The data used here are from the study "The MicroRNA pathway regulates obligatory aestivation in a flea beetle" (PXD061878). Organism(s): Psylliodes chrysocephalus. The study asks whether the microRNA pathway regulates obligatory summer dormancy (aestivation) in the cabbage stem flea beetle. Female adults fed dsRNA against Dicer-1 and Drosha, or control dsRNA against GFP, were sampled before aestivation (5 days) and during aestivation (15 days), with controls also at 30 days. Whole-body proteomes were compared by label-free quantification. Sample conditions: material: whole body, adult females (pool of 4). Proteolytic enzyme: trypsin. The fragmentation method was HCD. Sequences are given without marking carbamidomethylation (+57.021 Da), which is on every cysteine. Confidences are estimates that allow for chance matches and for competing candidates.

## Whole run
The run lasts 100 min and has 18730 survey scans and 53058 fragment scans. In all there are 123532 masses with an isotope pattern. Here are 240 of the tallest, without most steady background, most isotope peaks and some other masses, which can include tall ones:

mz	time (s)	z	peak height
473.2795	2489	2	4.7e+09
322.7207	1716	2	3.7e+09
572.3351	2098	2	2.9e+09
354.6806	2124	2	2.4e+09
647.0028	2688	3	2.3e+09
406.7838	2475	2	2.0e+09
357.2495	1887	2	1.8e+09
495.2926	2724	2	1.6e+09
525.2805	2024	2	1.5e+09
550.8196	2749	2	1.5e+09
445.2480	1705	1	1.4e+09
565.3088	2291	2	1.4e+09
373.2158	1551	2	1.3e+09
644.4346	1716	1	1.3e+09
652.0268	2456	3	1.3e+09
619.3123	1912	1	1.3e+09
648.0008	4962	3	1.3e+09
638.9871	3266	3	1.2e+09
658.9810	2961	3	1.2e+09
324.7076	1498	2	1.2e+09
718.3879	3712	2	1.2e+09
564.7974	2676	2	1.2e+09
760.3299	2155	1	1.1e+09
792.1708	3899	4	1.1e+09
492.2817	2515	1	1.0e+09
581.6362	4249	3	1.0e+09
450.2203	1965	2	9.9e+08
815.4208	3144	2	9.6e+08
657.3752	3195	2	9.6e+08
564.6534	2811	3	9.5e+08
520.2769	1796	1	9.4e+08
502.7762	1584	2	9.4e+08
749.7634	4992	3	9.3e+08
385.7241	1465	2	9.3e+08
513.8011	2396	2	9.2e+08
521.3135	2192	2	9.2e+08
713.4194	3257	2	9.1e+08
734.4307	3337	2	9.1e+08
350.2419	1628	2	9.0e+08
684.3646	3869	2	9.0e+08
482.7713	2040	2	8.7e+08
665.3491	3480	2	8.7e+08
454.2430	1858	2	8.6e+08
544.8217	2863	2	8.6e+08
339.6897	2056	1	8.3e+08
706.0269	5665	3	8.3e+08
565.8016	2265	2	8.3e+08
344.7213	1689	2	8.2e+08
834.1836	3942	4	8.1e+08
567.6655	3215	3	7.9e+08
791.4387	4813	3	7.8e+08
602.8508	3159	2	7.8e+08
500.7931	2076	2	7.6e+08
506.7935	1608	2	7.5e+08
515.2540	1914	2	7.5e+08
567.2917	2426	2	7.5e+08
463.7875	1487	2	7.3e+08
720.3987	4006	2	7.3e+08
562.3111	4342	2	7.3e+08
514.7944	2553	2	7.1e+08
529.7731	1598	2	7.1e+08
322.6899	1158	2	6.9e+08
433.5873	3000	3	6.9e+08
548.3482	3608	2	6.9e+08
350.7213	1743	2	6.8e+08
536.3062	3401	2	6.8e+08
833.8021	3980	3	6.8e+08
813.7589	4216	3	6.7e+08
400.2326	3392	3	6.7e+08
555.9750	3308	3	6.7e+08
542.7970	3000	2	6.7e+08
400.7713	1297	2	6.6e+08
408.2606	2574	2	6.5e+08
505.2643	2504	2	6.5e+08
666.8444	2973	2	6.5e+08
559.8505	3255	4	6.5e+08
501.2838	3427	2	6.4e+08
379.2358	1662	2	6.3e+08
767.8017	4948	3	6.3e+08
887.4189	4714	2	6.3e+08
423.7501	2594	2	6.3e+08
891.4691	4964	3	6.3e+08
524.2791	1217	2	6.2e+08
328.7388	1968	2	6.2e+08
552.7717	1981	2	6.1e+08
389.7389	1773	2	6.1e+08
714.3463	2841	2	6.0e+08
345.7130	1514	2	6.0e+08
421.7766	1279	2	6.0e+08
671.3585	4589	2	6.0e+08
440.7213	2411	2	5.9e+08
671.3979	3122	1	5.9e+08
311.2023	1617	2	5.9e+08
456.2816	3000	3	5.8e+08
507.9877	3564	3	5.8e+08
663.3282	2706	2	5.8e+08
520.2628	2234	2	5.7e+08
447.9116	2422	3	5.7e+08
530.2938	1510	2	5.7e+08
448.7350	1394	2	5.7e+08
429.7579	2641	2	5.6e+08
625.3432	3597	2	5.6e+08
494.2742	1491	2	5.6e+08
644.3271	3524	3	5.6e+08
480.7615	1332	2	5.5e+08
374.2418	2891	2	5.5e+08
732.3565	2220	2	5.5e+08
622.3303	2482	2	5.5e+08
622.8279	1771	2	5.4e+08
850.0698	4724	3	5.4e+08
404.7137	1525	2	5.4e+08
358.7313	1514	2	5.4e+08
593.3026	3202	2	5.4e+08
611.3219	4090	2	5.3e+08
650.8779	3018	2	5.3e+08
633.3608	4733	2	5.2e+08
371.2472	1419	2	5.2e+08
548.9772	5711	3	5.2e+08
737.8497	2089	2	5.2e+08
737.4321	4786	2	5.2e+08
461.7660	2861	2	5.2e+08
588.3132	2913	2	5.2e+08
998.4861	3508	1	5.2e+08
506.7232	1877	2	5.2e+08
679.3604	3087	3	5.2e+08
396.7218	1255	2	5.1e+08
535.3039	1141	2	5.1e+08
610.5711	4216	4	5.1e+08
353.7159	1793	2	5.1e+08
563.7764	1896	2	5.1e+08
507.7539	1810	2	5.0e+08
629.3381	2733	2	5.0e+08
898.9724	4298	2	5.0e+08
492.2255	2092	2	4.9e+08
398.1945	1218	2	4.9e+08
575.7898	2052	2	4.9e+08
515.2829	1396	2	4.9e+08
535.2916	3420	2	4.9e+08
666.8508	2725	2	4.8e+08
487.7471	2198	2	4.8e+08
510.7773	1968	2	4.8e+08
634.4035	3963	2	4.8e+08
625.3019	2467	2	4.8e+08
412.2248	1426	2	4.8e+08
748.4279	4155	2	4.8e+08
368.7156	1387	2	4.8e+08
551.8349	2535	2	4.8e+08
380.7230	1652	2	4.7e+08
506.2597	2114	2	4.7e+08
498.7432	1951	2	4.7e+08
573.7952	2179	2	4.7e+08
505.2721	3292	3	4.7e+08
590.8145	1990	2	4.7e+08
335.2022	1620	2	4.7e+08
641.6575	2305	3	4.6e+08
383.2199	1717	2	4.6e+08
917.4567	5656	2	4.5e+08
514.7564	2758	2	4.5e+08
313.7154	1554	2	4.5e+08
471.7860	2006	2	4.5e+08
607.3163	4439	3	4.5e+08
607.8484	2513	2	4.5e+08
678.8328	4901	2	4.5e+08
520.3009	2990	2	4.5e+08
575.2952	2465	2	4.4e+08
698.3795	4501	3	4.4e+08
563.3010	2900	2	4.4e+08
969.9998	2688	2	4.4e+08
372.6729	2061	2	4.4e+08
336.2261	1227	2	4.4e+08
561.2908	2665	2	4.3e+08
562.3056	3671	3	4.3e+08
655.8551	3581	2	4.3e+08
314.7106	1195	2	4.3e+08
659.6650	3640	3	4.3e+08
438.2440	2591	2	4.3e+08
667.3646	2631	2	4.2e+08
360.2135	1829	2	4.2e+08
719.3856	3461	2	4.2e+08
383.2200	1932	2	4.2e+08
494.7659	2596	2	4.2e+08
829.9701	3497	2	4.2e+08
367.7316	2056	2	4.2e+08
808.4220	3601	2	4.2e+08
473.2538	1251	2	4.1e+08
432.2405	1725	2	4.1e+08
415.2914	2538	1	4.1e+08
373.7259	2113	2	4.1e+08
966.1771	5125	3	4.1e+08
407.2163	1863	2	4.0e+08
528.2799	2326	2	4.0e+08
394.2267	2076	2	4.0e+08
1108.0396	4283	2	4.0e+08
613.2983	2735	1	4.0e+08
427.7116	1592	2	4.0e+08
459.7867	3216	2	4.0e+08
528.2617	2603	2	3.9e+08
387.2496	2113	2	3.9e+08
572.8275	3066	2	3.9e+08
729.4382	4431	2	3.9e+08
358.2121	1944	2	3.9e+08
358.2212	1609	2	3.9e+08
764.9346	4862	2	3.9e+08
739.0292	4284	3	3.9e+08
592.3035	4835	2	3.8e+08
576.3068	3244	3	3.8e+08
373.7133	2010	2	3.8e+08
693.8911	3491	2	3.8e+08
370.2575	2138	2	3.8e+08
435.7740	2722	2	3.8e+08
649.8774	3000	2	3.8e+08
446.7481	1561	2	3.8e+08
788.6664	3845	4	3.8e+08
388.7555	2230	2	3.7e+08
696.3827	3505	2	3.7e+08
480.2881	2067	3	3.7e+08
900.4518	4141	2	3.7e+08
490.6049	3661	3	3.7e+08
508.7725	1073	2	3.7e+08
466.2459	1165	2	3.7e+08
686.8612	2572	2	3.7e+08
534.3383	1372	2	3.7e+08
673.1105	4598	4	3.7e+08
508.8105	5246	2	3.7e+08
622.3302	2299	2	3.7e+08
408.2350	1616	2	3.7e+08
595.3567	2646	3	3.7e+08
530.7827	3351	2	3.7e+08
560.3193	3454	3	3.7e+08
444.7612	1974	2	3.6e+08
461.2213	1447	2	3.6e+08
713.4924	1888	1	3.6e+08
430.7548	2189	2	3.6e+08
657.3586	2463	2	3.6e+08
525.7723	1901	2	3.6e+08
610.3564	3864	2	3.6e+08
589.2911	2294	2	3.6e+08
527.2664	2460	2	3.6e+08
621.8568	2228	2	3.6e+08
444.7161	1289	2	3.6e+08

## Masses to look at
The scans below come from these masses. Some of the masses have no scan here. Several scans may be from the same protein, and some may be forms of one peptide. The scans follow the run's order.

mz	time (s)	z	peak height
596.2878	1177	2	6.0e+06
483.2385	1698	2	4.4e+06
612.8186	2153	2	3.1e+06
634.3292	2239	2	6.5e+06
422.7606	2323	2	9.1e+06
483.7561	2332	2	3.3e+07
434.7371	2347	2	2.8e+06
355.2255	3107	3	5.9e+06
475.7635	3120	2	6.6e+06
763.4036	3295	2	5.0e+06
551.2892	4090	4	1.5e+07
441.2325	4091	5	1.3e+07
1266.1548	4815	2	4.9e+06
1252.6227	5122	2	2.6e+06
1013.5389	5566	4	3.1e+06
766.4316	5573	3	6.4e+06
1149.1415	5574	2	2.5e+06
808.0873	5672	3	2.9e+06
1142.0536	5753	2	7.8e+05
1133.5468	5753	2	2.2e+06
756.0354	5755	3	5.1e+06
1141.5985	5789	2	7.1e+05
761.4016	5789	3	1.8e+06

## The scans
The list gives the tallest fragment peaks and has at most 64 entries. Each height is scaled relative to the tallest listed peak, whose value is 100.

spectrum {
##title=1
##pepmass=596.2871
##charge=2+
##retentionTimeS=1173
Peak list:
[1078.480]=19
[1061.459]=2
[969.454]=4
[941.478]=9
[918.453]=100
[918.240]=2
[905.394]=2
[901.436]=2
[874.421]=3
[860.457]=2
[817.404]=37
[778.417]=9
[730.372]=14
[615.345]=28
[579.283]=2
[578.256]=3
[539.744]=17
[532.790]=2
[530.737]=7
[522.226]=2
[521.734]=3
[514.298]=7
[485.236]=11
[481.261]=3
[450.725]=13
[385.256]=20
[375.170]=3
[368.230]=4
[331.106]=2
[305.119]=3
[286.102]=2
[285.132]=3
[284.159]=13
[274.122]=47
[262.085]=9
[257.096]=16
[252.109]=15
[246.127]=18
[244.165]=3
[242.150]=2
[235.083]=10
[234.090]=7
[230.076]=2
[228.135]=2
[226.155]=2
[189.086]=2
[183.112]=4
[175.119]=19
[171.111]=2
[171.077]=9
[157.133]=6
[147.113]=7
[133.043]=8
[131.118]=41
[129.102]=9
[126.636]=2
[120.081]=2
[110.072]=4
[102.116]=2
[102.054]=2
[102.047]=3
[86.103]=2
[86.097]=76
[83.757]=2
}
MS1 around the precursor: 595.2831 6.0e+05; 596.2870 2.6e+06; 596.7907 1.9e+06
Annotated peaks:
  175.119 y1 +R
  385.256 y3 +PI
  514.298 y4 +E
  615.345 y5 +T
  730.372 y6 +D
  817.404 y7 +S
  918.453 y8 +T
  1078.480 y9 +C
  539.744 y9 2+
  274.122 b2 +IC
  375.170 b3 +T
  368.230 y3-NH3
  450.725 y8-H2O 2+
  1061.459 y9-NH3
  530.737 y9-H2O 2+
  246.127 a2
  171.077 internal TS-H2O
  189.086 internal TS
  234.090 internal CT-CO
  262.085 internal CT
  86.097 imm(L/I)
  102.054 imm(E)
  133.043 imm(C(cam))
Top candidate: ICTSDTEPIR [0.99]

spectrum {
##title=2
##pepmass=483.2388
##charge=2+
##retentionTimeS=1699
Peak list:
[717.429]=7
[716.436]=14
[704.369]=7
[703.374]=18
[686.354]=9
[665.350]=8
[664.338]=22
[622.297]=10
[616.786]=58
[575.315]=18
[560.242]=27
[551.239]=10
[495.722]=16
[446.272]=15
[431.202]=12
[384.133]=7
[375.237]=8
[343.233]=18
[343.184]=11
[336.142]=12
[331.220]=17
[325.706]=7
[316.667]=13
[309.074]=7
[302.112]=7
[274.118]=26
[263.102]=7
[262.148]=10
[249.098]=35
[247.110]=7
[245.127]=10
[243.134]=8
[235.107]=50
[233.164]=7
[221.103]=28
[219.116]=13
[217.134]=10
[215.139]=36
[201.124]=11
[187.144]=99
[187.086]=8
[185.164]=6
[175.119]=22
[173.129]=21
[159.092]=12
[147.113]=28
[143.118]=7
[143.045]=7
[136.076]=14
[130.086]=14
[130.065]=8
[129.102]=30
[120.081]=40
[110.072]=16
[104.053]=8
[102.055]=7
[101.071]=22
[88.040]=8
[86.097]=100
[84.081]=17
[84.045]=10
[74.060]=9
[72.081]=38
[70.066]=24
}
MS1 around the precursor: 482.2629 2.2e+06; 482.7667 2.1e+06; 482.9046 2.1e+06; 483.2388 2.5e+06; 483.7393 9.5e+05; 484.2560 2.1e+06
Annotated peaks:
  175.119 y1 +R
  262.148 y2 +S
  375.237 y3 +L
  446.272 y4 +A
  575.315 y5 +E
  703.374 y6 +Q
  263.102 b2 +DF
  245.127 y2-NH3
  343.184 y6-H2O 2+
  88.040 a1
  235.107 a2
  84.045 imm(E-H2O)
  86.097 imm(L/I)
  101.071 imm(Q)
  102.055 imm(E)
  120.081 imm(F)
Top candidate: DFQEALSR [0.95]

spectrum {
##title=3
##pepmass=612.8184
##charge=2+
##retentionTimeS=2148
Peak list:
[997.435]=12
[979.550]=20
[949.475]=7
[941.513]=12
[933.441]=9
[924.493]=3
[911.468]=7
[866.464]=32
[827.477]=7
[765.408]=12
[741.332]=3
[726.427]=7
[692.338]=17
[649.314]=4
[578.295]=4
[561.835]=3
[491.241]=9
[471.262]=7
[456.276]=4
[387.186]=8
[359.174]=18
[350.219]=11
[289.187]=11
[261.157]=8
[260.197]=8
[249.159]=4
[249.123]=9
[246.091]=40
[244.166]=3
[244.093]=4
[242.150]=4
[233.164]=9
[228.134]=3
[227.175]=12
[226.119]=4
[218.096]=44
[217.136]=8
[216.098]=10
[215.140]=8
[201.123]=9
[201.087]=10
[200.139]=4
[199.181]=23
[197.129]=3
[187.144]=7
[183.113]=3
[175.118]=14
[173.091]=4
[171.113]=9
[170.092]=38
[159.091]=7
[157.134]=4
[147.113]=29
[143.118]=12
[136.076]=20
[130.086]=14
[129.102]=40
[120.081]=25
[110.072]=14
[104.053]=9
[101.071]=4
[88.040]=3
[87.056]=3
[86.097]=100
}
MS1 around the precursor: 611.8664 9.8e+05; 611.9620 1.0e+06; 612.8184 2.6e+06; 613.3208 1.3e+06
Annotated peaks:
  147.113 y1 +K
  289.187 y3 +AA
  765.408 y7
  866.464 y8 +T
  979.550 y9 +I
  246.091 b2 +NM
  359.174 b3 +I
  129.102 y1-H2O
  130.086 y1-NH3
  200.139 y2-H2O
  201.123 y2-NH3
  87.056 a1
  218.096 a2
  173.091 internal TA
  187.144 internal IT-CO
  197.129 internal IT-H2O
  201.087 internal AE
  215.140 internal IT
  86.097 imm(L/I)
  104.053 imm(M)
  136.076 imm(Y)
Top candidate: NMITAEYIAAK [0.99]

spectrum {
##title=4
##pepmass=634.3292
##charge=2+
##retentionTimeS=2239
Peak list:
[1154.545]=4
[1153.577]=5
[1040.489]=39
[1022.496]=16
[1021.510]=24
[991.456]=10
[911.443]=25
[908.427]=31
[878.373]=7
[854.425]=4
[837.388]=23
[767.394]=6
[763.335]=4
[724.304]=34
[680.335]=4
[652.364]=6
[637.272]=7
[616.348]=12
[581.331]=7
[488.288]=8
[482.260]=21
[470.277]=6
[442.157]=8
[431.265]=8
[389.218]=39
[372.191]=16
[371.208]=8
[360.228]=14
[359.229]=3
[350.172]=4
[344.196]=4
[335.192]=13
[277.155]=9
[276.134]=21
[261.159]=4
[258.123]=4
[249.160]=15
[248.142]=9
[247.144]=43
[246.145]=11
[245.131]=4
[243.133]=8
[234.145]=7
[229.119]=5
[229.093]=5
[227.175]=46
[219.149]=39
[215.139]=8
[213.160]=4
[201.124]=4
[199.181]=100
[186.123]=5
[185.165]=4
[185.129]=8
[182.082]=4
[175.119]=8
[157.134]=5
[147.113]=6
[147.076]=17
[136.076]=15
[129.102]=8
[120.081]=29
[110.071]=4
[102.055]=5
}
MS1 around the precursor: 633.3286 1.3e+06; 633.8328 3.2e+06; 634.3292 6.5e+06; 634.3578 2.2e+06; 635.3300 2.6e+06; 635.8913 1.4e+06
Annotated peaks:
  175.119 y1 +R
  637.272 y5
  724.304 y6 +S
  837.388 y7 +I
  908.427 y8 +A
  1021.510 y9 +I
  247.144 b2 +FV
  360.228 b3 +I
  431.265 b4 +A
  219.149 a2
  120.081 imm(F)
Top candidate: FVIAISNCSTR [0.95]
Another precursor seems to contribute: LLEGSDAVFTSK [z=2] - y1 147.113, b2 227.175, y2 234.145, y3 335.192, y4 482.260, y5 581.331, y6 652.364, y7 767.394, y8 854.425, y9 911.443, y10 1040.489, y11 1153.577

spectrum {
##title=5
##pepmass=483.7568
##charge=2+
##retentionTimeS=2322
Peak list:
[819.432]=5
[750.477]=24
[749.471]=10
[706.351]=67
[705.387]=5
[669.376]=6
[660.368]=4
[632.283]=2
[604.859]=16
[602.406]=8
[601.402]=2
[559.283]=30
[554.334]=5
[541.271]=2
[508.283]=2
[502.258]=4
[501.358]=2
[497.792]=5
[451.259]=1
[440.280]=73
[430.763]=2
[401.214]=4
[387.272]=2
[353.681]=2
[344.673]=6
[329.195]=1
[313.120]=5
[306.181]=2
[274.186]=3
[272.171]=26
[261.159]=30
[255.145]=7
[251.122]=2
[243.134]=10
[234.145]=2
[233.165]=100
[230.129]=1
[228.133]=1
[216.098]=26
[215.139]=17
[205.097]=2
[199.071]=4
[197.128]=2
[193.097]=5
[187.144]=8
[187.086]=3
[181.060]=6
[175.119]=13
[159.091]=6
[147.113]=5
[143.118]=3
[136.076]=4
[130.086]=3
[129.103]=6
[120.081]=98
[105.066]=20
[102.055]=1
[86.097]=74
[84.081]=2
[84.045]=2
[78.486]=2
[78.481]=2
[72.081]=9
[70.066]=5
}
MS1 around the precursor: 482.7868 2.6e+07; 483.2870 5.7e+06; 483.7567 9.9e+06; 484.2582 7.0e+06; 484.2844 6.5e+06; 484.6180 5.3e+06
Annotated peaks:
  175.119 y1 +R
  272.171 y2 +P
  401.214 y3 +E
  502.258 y4 +T
  559.283 y5 +G
  706.351 y6 +F
  353.681 y6 2+
  819.432 y7 +L
  261.159 b2 +FL
  255.145 y2-NH3
  541.271 y5-H2O
  344.673 y6-H2O 2+
  233.165 a2
  205.097 internal FG
  70.066 imm(P)
  84.045 imm(E-H2O)
  86.097 imm(L/I)
  102.055 imm(E)
  120.081 imm(F)
Top candidate: FLFGTEPR [0.99]

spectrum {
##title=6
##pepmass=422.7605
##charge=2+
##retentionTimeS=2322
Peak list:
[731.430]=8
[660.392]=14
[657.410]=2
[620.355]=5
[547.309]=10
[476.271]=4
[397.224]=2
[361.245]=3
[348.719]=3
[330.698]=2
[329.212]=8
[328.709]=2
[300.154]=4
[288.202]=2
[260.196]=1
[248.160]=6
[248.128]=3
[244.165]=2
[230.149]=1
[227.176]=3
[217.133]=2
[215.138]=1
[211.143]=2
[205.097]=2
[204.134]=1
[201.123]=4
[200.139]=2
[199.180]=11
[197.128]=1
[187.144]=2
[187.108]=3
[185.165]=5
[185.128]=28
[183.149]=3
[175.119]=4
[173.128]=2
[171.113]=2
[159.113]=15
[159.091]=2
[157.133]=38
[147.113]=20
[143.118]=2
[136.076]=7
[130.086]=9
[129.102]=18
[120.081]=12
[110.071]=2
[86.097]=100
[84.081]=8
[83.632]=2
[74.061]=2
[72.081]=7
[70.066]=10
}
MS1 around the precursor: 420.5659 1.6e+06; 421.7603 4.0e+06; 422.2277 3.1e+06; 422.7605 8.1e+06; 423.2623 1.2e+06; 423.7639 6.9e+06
Annotated peaks:
  147.113 y1 +K
  248.160 y2 +T
  361.245 y3 +L
  476.271 y4 +D
  547.309 y5 +A
  660.392 y6 +L
  330.698 y6 2+
  731.430 y7 +A
  185.128 b2 +LA
  129.102 y1-H2O
  130.086 y1-NH3
  230.149 y2-H2O
  157.133 a2
  187.144 internal LT-CO
  197.128 internal LT-H2O
  215.138 internal LT
  300.154 internal LAD
  74.061 imm(T)
  84.081 imm(K-NH3)
  86.097 imm(L/I)
Top candidate: LALADLTK [0.99]

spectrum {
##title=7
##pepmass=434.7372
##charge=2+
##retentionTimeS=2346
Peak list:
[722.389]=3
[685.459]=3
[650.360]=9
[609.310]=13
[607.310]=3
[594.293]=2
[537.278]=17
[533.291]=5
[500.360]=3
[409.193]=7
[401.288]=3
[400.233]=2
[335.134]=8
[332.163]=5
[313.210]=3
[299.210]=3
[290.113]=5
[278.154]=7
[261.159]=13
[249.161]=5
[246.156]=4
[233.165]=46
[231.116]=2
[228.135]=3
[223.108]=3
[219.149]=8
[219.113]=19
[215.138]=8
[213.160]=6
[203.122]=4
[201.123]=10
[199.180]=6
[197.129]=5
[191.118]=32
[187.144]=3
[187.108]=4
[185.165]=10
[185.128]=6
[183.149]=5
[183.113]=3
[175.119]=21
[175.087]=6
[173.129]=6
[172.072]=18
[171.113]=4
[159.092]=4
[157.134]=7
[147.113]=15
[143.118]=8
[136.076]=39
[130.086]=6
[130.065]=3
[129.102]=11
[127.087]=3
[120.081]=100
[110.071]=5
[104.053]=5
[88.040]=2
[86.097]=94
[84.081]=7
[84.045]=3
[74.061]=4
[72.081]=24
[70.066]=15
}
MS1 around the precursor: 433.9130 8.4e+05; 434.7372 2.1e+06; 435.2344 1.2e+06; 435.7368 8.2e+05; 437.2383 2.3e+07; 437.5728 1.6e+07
Annotated peaks: none
Top candidate: not identified

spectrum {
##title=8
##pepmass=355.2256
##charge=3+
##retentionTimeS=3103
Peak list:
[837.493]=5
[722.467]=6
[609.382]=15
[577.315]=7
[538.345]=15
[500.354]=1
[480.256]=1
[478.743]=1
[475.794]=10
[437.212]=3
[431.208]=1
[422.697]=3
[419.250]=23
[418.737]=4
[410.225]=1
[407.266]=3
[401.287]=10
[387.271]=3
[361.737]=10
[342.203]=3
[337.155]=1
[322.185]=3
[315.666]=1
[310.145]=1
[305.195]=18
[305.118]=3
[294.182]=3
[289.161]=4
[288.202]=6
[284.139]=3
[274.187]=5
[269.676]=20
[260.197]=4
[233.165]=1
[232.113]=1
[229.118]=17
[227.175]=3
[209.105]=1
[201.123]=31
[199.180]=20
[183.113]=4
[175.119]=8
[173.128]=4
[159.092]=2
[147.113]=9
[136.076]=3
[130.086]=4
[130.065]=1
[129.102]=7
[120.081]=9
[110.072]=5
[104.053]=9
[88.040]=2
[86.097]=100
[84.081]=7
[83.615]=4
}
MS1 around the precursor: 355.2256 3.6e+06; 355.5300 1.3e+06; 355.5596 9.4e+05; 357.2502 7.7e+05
Annotated peaks:
  175.119 y1 +R
  288.202 y2 +L
  401.287 y3 +I
  538.345 y4 +H
  269.676 y4 2+
  609.382 y5 +A
  305.195 y5 2+
  722.467 y6 +L
  361.737 y6 2+
  837.493 y7 +D
  419.250 y7 2+
  475.794 y8 2+ +I
  227.175 b2 +II
  342.203 b3 +D
  199.180 a2
  201.123 internal ID-CO
  209.105 internal AH
  229.118 internal ID
  322.185 internal LAH
  437.212 internal DLAH
  86.097 imm(L/I)
  88.040 imm(D)
  110.072 imm(H)
Top candidate: IIDLAHILR [0.99]

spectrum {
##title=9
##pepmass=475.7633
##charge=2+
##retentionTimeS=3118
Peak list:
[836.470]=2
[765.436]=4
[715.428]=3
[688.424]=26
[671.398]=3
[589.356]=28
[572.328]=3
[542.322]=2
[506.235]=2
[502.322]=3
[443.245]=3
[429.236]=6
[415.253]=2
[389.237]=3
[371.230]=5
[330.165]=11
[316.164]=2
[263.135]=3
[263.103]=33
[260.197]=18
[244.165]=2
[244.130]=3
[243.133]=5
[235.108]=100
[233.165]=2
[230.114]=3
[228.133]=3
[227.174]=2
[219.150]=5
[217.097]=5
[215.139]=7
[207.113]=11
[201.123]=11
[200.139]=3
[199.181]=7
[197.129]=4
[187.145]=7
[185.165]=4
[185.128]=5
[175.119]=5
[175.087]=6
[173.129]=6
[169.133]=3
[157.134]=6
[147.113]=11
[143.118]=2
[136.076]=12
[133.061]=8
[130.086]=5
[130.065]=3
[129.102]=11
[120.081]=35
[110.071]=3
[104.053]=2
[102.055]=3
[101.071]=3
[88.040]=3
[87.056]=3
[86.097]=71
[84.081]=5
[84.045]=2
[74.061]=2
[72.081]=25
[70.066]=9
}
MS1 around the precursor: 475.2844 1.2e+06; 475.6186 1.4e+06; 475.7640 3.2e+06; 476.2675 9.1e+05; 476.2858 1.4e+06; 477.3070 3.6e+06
Annotated peaks:
  147.113 y1 +K
  260.197 y2 +I
  389.237 y3 +E
  502.322 y4 +L
  589.356 y5 +S
  688.424 y6 +V
  263.103 b2 +DF
  129.102 y1-H2O
  130.086 y1-NH3
  371.230 y3-H2O
  572.328 y5-NH3
  671.398 y6-NH3
  88.040 a1
  235.108 a2
  173.129 internal SL-CO
  201.123 internal SL
  215.139 internal LE-CO
  243.133 internal LE
  330.165 internal SLE
  429.236 internal VSLE
  72.081 imm(V)
  84.045 imm(E-H2O)
  84.081 imm(K-NH3)
  86.097 imm(L/I)
  102.055 imm(E)
  120.081 imm(F)
Top candidate: DFVSLEIK [0.99]

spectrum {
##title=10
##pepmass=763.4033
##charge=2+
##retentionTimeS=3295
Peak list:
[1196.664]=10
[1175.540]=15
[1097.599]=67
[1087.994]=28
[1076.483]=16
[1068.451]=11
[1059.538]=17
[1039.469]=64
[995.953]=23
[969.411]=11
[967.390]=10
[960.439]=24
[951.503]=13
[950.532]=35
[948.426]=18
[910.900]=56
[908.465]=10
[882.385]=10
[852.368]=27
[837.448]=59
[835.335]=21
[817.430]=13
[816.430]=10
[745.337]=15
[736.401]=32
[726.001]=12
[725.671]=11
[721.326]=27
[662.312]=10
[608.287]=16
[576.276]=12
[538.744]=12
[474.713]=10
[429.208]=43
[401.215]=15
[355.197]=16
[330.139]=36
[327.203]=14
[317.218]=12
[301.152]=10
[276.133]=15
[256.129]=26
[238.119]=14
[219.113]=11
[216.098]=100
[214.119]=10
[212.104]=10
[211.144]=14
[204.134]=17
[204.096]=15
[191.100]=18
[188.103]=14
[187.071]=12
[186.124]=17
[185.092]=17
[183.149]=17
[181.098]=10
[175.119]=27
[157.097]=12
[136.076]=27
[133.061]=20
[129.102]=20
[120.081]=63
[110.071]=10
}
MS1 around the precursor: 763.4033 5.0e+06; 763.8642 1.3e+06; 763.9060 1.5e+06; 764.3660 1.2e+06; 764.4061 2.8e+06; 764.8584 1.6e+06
Annotated peaks:
  204.134 y2 +GK
  317.218 y3 +L
  736.401 y8
  837.448 y9 +T
  950.532 y10 +I
  1097.599 y11 +F
  1196.664 y12 +V
  216.098 b2 +NT
  330.139 b3 +N
  429.208 b4 +V
  576.276 b5 +F
  129.102 y1-H2O
  186.124 y2-H2O
  188.103 a2
  401.215 a4
  120.081 imm(F)
Top candidate: NTNVFITGGTGFLGK [0.99]

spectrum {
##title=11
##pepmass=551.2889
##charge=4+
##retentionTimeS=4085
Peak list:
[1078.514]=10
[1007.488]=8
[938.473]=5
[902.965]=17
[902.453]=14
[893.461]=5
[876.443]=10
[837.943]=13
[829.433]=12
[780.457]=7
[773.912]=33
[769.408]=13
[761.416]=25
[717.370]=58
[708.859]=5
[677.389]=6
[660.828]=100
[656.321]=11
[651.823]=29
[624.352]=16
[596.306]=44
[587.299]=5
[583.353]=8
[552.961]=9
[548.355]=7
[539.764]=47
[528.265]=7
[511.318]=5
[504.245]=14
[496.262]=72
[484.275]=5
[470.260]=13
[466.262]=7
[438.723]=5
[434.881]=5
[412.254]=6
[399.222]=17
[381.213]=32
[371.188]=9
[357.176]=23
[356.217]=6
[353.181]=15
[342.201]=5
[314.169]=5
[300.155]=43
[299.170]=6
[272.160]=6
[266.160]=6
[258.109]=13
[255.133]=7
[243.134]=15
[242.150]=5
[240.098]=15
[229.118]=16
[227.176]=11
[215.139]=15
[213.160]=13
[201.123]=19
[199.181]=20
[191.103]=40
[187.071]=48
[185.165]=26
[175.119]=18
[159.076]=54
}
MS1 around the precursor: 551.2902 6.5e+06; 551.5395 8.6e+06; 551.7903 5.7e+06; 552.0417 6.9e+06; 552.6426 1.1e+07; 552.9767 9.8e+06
Annotated peaks:
  175.119 y1 +R
  496.262 y4 +PSH
  624.352 y5 +K
  761.416 y6 +H
  381.213 y6 2+
  876.443 y7 +D
  438.723 y7 2+
  1007.488 y8 +M
  504.245 y8 2+
  1078.514 y9 +A
  539.764 y9 2+
  596.306 y10 2+ +I
  660.828 y11 2+ +E
  717.370 y12 2+ +I
  773.912 y13 2+ +L
  837.943 y14 2+ +Q
  187.071 b2 +DA
  300.155 b3 +L
  399.222 b4 +V
  528.265 b5 +E
  656.321 b6 +Q
  769.408 b7 +L
  191.103 y3-H2O 2+
  587.299 y10-H2O 2+
  651.823 y11-H2O 2+
  708.859 y12-NH3 2+
  829.433 y14-NH3 2+
  893.461 b16-H2O 2+
  159.076 a2
  272.160 a3
  185.165 internal LV-CO
  199.181 internal LI-CO
  201.123 internal VE-CO
  213.160 internal LV
  215.139 internal IE-CO
  227.176 internal LI
  229.118 internal VE
  240.098 internal EQ-H2O
  242.150 internal QL
  243.134 internal IE
  258.109 internal EQ
  266.160 internal HK
  314.169 internal EIA
  342.201 internal LVE
  356.217 internal LIE
  357.176 internal VEQ
  470.260 internal LVEQ
  484.275 internal EQLI
Top candidate: DALVEQLIEIAMDHKPSHR [0.99]

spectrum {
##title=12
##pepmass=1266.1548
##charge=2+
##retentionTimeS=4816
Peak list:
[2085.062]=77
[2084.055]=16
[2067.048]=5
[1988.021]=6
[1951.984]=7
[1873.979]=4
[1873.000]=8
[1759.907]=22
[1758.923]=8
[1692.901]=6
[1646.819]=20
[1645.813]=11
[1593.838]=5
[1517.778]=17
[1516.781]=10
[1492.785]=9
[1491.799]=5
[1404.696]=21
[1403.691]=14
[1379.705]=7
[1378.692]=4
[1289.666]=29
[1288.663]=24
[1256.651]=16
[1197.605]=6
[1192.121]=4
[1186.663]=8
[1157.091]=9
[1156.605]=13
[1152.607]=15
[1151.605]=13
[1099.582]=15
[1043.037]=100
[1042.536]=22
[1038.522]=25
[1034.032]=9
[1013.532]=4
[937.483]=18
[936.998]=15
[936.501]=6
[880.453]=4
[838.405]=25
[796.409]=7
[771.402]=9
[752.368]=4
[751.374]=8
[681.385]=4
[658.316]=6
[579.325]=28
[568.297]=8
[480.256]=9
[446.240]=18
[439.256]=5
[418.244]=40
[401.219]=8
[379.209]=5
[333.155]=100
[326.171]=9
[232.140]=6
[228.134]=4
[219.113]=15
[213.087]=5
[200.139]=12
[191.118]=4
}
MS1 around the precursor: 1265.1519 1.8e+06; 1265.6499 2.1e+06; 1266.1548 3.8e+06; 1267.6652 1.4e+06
Annotated peaks: none
Top candidate: unknown

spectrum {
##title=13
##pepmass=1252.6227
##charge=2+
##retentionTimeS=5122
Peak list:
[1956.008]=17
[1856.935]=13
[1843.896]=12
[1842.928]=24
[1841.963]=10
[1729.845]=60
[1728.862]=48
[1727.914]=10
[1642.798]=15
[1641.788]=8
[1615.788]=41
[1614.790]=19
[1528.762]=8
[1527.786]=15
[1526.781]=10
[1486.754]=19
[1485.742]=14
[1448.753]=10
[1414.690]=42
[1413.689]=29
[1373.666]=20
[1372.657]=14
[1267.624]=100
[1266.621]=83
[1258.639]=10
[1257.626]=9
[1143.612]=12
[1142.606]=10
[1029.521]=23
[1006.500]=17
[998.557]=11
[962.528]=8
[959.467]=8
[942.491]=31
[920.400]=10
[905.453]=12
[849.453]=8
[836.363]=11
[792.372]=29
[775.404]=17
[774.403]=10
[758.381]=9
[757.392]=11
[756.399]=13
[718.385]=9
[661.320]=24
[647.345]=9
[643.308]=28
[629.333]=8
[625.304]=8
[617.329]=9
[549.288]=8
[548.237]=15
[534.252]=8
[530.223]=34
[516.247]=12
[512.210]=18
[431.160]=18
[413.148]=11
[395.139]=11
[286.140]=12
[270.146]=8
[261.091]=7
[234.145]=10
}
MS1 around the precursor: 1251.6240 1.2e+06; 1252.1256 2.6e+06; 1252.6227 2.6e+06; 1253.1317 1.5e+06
Annotated peaks:
  234.145 y2 +SK
  549.288 y5 +SDI
  792.372 y7 +NE
  905.453 y8 +I
  1006.500 y9 +T
  1266.621 y11 +PY
  1413.689 y12 +F
  1526.781 y13 +L
  1641.788 y14 +D
  261.091 b2 +EM
  548.237 b5 +TSV
  661.320 b6 +L
  774.403 b7 +I
  625.304 y11-NH3 2+
  431.160 b4-H2O
  530.223 b5-H2O
  643.308 b6-H2O
  756.399 b7-H2O
  775.404 b7 M+1
  1267.624 y11 M+1
  1414.690 y12 M+1
  1527.786 y13 M+1
  1642.798 y14 M+1
Top candidate: EMTSVLISDLFPYTINESDISK with an M+2 precursor [0.99]

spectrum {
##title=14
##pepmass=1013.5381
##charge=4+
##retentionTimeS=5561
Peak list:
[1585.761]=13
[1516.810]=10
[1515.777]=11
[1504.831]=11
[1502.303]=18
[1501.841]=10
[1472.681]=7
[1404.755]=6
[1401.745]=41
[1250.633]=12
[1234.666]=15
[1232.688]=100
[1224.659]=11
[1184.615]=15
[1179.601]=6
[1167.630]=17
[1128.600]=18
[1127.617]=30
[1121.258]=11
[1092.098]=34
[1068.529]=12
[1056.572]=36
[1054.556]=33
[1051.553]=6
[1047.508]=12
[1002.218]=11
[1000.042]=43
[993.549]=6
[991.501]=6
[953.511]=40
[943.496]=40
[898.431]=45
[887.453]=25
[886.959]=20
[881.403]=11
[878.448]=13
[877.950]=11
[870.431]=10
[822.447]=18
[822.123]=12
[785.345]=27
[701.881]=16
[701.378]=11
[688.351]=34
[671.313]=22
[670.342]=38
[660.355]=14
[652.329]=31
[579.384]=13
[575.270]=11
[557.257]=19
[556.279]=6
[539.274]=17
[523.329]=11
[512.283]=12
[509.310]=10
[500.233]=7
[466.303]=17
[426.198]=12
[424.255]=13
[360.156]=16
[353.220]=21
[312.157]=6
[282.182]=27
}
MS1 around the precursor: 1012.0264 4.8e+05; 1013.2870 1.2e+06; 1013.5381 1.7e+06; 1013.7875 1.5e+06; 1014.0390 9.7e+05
Annotated peaks:
  953.511 y7
  1054.556 y8 +T
  1167.630 y9 +L
  1401.745 y11 +PH
  701.378 y11 2+
  1515.777 y12 +N
  822.447 y13 2+ +Q
  886.959 y14 2+ +E
  943.496 y15 2+ +L
  1000.042 y16 2+ +I
  1056.572 y17 2+ +L
  1092.098 y18 2+ +A
  1127.617 y19 2+ +A
  1232.688 y21 2+ +PL
  822.123 y21 3+
  1501.841 y26 2+
  1121.258 y29 3+ +PDF
  575.270 b6
  688.351 b7 +L
  1047.508 b10 +PDF
  1472.681 b14
  1585.761 b15 +L
  877.950 y14-H2O 2+
  878.448 y14-NH3 2+
  500.233 b5-H2O
  557.257 b6-H2O
  670.342 b7-H2O
  660.355 a7
  282.182 internal PLA
  312.157 internal PVD
  353.220 internal PLAA
  360.156 internal PDF
  426.198 internal PVDN
  466.303 internal PLAAL
  556.279 internal PDFPV
  579.384 internal PLAALI
  701.881 y11 2+ M+1
  887.453 y14 2+ M+1
Top candidate: ESSTLGLPDFPVDNLPLAALILEQNPHLTPYEIIYR with an M+2 precursor [0.85]; else another sequence or form [0.15]

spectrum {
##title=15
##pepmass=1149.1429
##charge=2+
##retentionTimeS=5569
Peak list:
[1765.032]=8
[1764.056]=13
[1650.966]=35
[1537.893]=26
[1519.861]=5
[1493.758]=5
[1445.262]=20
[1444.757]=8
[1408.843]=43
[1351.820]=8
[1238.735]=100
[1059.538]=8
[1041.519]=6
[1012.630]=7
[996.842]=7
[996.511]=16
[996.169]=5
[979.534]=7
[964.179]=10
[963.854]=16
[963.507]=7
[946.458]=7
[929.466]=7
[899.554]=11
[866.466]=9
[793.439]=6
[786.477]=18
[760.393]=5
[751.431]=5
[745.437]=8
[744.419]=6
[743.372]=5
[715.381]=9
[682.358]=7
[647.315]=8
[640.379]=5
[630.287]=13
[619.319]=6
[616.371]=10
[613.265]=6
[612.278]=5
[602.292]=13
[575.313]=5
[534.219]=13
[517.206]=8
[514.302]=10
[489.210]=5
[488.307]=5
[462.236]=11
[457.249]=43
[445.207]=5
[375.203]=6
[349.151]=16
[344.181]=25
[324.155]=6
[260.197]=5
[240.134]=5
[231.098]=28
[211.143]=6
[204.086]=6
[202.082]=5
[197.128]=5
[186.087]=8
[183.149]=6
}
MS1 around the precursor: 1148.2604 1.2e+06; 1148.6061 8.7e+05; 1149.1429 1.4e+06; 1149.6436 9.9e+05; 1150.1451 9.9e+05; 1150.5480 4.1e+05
Annotated peaks:
  260.197 y2 +LK
  488.307 y4 +DI
  616.371 y5 +Q
  786.477 y7 +GL
  899.554 y8 +L
  1012.630 y9 +I
  1238.735 y11 +PE
  1351.820 y12 +L
  1408.843 y13 +G
  1537.893 y14 +E
  1650.966 y15 +L
  1764.056 y16 +I
  186.087 b2 +GQ
  647.315 b6
  760.393 b7 +L
  946.458 b9 +EG
  1059.538 b10 +L
  1519.861 y14-H2O
  517.206 b5-NH3
  630.287 b6-NH3
  743.372 b7-NH3
  619.319 a6
  183.149 internal LP-CO
  202.082 internal SN
  211.143 internal LP
  349.151 internal SNF
  375.203 internal NFI
  462.236 internal SNFI
Top candidate: GQSNFILEGLPEILGLQDILK [0.99]

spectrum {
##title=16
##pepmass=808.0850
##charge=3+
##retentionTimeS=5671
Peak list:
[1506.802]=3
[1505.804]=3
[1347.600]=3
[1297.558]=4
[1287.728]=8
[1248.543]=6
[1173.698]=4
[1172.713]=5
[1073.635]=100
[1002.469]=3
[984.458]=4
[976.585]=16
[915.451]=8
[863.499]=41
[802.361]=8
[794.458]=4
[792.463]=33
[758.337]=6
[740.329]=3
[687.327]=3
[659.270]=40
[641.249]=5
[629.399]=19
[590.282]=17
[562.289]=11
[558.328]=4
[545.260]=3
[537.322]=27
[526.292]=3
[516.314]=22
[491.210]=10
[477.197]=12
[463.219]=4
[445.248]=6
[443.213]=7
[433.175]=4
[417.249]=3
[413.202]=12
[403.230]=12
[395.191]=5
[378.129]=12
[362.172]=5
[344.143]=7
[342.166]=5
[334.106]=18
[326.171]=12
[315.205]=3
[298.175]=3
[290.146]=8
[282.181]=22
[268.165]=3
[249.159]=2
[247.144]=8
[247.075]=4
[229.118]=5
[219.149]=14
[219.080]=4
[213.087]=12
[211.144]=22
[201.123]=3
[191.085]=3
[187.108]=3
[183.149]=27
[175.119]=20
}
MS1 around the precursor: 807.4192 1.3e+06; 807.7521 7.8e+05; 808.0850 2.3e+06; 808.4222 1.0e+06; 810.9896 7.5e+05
Annotated peaks:
  175.119 y1 +R
  290.146 y2 +D
  403.230 y3 +L
  516.314 y4 +I
  629.399 y5 +I
  315.205 y5 2+
  792.463 y6 +Y
  863.499 y7 +A
  976.585 y8 +L
  1073.635 y9 +P
  537.322 y9 2+
  1172.713 y10 +V
  1287.728 y11 +D
  1505.804 y13 +SM
  247.144 b2 +VF
  362.172 b3 +D
  477.197 b4 +D
  590.282 b5 +L
  802.361 b7 +PD
  915.451 b8 +I
  1248.543 b11 +SMD
  219.149 a2
  562.289 a5
  183.149 internal LP-CO
  191.085 internal SM-CO
  201.123 internal IS
  211.144 internal LP
  213.087 internal PD
  219.080 internal SM
  229.118 internal DL
  247.075 internal MD
  282.181 internal PLA
  326.171 internal DLP
  334.106 internal SMD
  344.143 internal DDL
  378.129 internal FDD
  413.202 internal PDIS
  433.175 internal SMDV
  445.248 internal PLAY
  558.328 internal PLAYI
  659.270 internal PDISMD
  1506.802 y13 M+1
Top candidate: VFDDLPDISMDVPLAYIILDR with an M+2 precursor [0.99]

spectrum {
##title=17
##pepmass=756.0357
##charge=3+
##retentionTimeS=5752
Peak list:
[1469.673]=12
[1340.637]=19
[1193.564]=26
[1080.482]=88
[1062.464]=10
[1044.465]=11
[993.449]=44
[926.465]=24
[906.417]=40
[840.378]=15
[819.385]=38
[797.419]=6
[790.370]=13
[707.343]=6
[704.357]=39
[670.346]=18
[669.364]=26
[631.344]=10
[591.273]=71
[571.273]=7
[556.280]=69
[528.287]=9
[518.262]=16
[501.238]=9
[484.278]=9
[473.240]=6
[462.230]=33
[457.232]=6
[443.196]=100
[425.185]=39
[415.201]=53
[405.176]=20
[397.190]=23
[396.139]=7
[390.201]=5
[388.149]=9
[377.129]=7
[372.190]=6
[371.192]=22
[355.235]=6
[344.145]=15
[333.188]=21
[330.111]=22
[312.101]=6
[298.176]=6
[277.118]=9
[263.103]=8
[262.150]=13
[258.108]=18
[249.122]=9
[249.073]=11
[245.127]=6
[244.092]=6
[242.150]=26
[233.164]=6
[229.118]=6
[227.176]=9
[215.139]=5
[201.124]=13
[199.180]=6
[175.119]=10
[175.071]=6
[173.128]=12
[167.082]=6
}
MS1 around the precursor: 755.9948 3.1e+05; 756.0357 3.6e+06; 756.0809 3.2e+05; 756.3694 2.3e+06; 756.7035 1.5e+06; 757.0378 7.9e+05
Annotated peaks:
  175.119 y1 +R
  262.150 y2 +S
  333.188 y3 +A
  462.230 y4 +E
  591.273 y5 +E
  704.357 y6 +I
  819.385 y7 +D
  906.417 y8 +S
  993.449 y9 +S
  1080.482 y10 +S
  1193.564 y11 +L
  1340.637 y12 +F
  1469.673 y13 +E
  330.111 b3 +[Gln->pyro-Glu]-QMS
  443.196 b4 +L
  556.280 b5 +L
  669.364 b6 +L
  797.419 b7 +Q
  926.465 b8 +E
  245.127 y2-NH3
  1062.464 y10-H2O
  790.370 y14-H2O 2+
  312.101 b3-H2O
  425.185 b4-H2O
  415.201 a4
  528.287 a5
  173.128 internal SL-CO
  175.071 internal SS
  199.180 internal LL-CO
  201.124 internal SL
  227.176 internal LL
  229.118 internal DI
  242.150 internal LQ
  249.122 internal EF-CO
  258.108 internal QE
  277.118 internal EF
  355.235 internal LLQ
  371.192 internal LQE
  372.190 internal EFL-H2O
  377.129 internal SSSD
  390.201 internal EFL
  405.176 internal QEF
  484.278 internal LLQE
  518.262 internal LQEF
Top candidate: [Gln->pyro-Glu]-QMSLLLQEFLSSSDIEEASR [0.99]

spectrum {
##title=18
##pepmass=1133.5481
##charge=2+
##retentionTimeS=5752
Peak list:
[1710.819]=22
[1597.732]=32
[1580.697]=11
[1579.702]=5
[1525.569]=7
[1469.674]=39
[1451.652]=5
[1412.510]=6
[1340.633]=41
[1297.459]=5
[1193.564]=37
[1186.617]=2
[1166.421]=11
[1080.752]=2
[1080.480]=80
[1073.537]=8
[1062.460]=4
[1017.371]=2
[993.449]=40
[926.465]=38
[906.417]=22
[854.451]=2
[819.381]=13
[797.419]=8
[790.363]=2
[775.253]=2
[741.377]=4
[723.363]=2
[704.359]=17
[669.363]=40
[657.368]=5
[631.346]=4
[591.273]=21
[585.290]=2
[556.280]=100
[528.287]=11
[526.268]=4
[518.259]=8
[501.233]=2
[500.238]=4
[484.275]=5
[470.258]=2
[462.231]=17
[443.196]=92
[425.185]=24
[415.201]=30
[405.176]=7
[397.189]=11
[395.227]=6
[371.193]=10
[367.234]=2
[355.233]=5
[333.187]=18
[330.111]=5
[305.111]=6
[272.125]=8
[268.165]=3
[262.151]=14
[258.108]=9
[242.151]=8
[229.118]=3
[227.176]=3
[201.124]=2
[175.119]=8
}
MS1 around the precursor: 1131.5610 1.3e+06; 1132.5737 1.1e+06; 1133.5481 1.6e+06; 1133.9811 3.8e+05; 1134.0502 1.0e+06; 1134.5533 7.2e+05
The same neutral mass as scan 17, at another charge and at about the same time. Recurring here: scan 17's y6, y7, y8, y9, y10, y11, y12 and y13.
Annotated peaks:
  175.119 y1 +R
  262.151 y2 +S
  333.187 y3 +A
  462.231 y4 +E
  591.273 y5 +E
  704.359 y6 +I
  819.381 y7 +D
  906.417 y8 +S
  993.449 y9 +S
  1080.480 y10 +S
  1193.564 y11 +L
  1340.633 y12 +F
  1469.674 y13 +E
  1597.732 y14 +Q
  1710.819 y15 +L
  330.111 b3 +[Gln->pyro-Glu]-QMS
  443.196 b4 +L
  556.280 b5 +L
  669.363 b6 +L
  797.419 b7 +Q
  926.465 b8 +E
  1073.537 b9 +F
  1186.617 b10 +L
  1062.460 y10-H2O
  1451.652 y13-H2O
  1580.697 y14-NH3
  790.363 y14-H2O 2+
  425.185 b4-H2O
  415.201 a4
  528.287 a5
  201.124 internal SL
  227.176 internal LL
  229.118 internal DI
  242.151 internal LQ
  258.108 internal QE
  355.233 internal LLQ
  371.193 internal LQE
  405.176 internal QEF
  484.275 internal LLQE
  518.259 internal LQEF
Top candidate: [Gln->pyro-Glu]-QMSLLLQEFLSSSDIEEASR [0.99]

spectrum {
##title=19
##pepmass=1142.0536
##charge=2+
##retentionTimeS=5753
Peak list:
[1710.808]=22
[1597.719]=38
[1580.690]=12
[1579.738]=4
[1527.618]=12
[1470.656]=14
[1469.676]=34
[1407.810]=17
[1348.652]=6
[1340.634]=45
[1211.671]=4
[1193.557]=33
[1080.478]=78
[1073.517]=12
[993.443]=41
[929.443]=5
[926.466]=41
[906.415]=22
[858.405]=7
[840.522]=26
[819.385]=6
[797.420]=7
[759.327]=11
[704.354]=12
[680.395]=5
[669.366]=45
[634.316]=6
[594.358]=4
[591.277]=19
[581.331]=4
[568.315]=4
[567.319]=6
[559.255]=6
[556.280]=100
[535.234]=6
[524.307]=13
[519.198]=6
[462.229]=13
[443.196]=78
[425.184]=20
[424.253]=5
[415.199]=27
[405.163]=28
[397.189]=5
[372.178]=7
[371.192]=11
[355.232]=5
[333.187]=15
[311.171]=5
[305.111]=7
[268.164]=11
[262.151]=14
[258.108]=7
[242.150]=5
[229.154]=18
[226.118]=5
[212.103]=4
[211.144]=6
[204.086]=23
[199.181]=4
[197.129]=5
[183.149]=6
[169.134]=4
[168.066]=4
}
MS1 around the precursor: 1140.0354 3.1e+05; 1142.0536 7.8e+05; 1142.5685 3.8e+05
Compared with scan 17, this peptide measures about 17.01 Da heavier. Recurring here: that scan's y6, y7, y8, y9, y10, y11, y12 and y13.
Annotated peaks:
  262.151 y2 +SR
  333.187 y3 +A
  462.229 y4 +E
  591.277 y5 +E
  704.354 y6 +I
  819.385 y7 +D
  906.415 y8 +S
  993.443 y9 +S
  1080.478 y10 +S
  1193.557 y11 +L
  1340.634 y12 +F
  1469.676 y13 +E
  1597.719 y14 +Q
  1710.808 y15 +L
  1579.738 b14
  1580.690 y14-NH3
  443.196 b4-NH3
  556.280 b5-NH3
  669.366 b6-NH3
  797.420 b7-NH3
  926.466 b8-NH3
  1073.517 b9-NH3
  242.150 internal LQ
  258.108 internal QE
  355.232 internal LLQ
  371.192 internal LQE
  372.178 internal IEE
Top candidate: QMSLLLQEFLSSSDIEEASR [0.90]

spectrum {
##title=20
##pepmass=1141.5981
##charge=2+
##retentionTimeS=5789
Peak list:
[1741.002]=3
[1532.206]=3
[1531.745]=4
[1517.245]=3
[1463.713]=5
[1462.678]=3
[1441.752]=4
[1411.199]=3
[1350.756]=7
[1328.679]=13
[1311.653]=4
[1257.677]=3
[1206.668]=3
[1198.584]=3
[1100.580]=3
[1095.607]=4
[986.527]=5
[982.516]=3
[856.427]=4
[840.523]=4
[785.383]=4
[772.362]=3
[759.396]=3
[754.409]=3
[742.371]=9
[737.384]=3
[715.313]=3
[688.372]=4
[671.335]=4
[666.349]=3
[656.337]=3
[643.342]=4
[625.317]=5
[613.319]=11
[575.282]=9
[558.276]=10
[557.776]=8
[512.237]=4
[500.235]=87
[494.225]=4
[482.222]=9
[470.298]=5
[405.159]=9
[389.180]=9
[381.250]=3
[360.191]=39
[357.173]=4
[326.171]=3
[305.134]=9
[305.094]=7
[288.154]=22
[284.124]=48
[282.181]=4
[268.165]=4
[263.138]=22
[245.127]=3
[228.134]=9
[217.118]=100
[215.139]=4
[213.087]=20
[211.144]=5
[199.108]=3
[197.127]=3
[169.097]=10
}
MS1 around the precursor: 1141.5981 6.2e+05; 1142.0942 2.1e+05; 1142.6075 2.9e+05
Annotated peaks:
  217.118 y2 +PT
  288.154 y3 +A
  500.235 y5 +PD
  613.319 y6 +I
  575.282 b5
  688.372 b6 +L
  759.396 b7 +A
  986.527 b9 +NL
  1100.580 b10 +N
  1328.679 b12 +DL
  1441.752 b13 +I
  199.108 y2-H2O
  482.222 y5-H2O
  671.335 b6-NH3
  742.371 b7-NH3
  856.427 b8-NH3
  1198.584 b11-NH3
  1311.653 b12-NH3
  169.097 internal AP
  211.144 internal IP
  213.087 internal PD
  228.134 internal NL
  284.124 internal PDA
  326.171 internal DIP
Top candidate: AFENLLANLNDLILDIPDAPT [0.99]

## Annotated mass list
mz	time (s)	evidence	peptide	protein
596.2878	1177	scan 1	ICTSDTEPIR	Uncharacterized protein (A0A9P0GEW8)
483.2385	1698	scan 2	DFQEALSR	Programmed cell death protein 4 (A0A9P0D8A5)
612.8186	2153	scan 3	NMITAEYIAAK	von Willebrand factor A domain-containing protein 8 (A0A9P0GGN8)
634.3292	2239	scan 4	FVIAISNCSTR	Fatty acyl-CoA reductase (A0A9P0CW07)
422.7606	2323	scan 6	LALADLTK	Fatty acyl-CoA reductase (A0A9P0CW07)
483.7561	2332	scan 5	FLFGTEPR	Uncharacterized protein (A0A9P0GEW8)
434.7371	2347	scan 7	not assigned	-
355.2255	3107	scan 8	IIDLAHILR	von Willebrand factor A domain-containing protein 8 (A0A9P0GGN8)
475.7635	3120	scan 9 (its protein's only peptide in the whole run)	DFVSLEIK	NLGase (A0A9P0DBQ5) (rests on one peptide)
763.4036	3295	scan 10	NTNVFITGGTGFLGK	Fatty acyl-CoA reductase (A0A9P0CW07)
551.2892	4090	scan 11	DALVEQLIEIAMDHKPSHR	Programmed cell death protein 4 (A0A9P0D8A5)
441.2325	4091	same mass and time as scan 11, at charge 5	DALVEQLIEIAMDHKPSHR	Programmed cell death protein 4 (A0A9P0D8A5)
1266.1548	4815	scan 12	not assigned	-
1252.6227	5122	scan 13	EMTSVLISDLFPYTINESDISK with an M+2 precursor	Programmed cell death protein 4 (A0A9P0D8A5)
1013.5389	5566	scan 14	ESSTLGLPDFPVDNLPLAALILEQNPHLTPYEIIYR with an M+2 precursor	von Willebrand factor A domain-containing protein 8 (A0A9P0GGN8)
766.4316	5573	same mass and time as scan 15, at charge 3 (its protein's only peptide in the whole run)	GQSNFILEGLPEILGLQDILK	Uncharacterized protein (A0A9P0CM61) (rests on one peptide)
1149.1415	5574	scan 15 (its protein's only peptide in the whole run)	GQSNFILEGLPEILGLQDILK	Uncharacterized protein (A0A9P0CM61) (rests on one peptide)
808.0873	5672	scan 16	VFDDLPDISMDVPLAYIILDR with an M+2 precursor	Programmed cell death protein 4 (A0A9P0D8A5)
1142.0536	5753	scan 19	QMSLLLQEFLSSSDIEEASR	Programmed cell death protein 4 (A0A9P0D8A5)
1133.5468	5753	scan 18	[Gln->pyro-Glu]-QMSLLLQEFLSSSDIEEASR	Programmed cell death protein 4 (A0A9P0D8A5)
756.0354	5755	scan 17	[Gln->pyro-Glu]-QMSLLLQEFLSSSDIEEASR	Programmed cell death protein 4 (A0A9P0D8A5)
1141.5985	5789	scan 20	AFENLLANLNDLILDIPDAPT	Programmed cell death protein 4 (A0A9P0D8A5)
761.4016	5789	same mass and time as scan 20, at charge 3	AFENLLANLNDLILDIPDAPT	Programmed cell death protein 4 (A0A9P0D8A5)

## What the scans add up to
- Scans 1 and 5: 2 peptides of Uncharacterized protein (PSYICH_LOCUS7904, A0A9P0GEW8). These scans cover residues 70-77 and 204-213 of its 267 residues.
- Scans 2, 11, 13, 16, 17, 18, 19 and 20: 6 peptides of Programmed cell death protein 4 (PSYICH_LOCUS12890, A0A9P0D8A5). These scans cover residues 168-229, 260-267, 300-319 and 378-398 of its 441 residues.
- Scans 3, 8 and 14: 3 peptides of von Willebrand factor A domain-containing protein 8 (PSYICH_LOCUS13391, A0A9P0GGN8). These scans cover residues 283-318, 588-596 and 976-986 of its 1360 residues.
- Scans 4, 6 and 10: 3 peptides of Fatty acyl-CoA reductase (PSYICH_LOCUS8206, A0A9P0CW07). These scans cover residues 14-28, 267-274 and 391-401 of its 494 residues.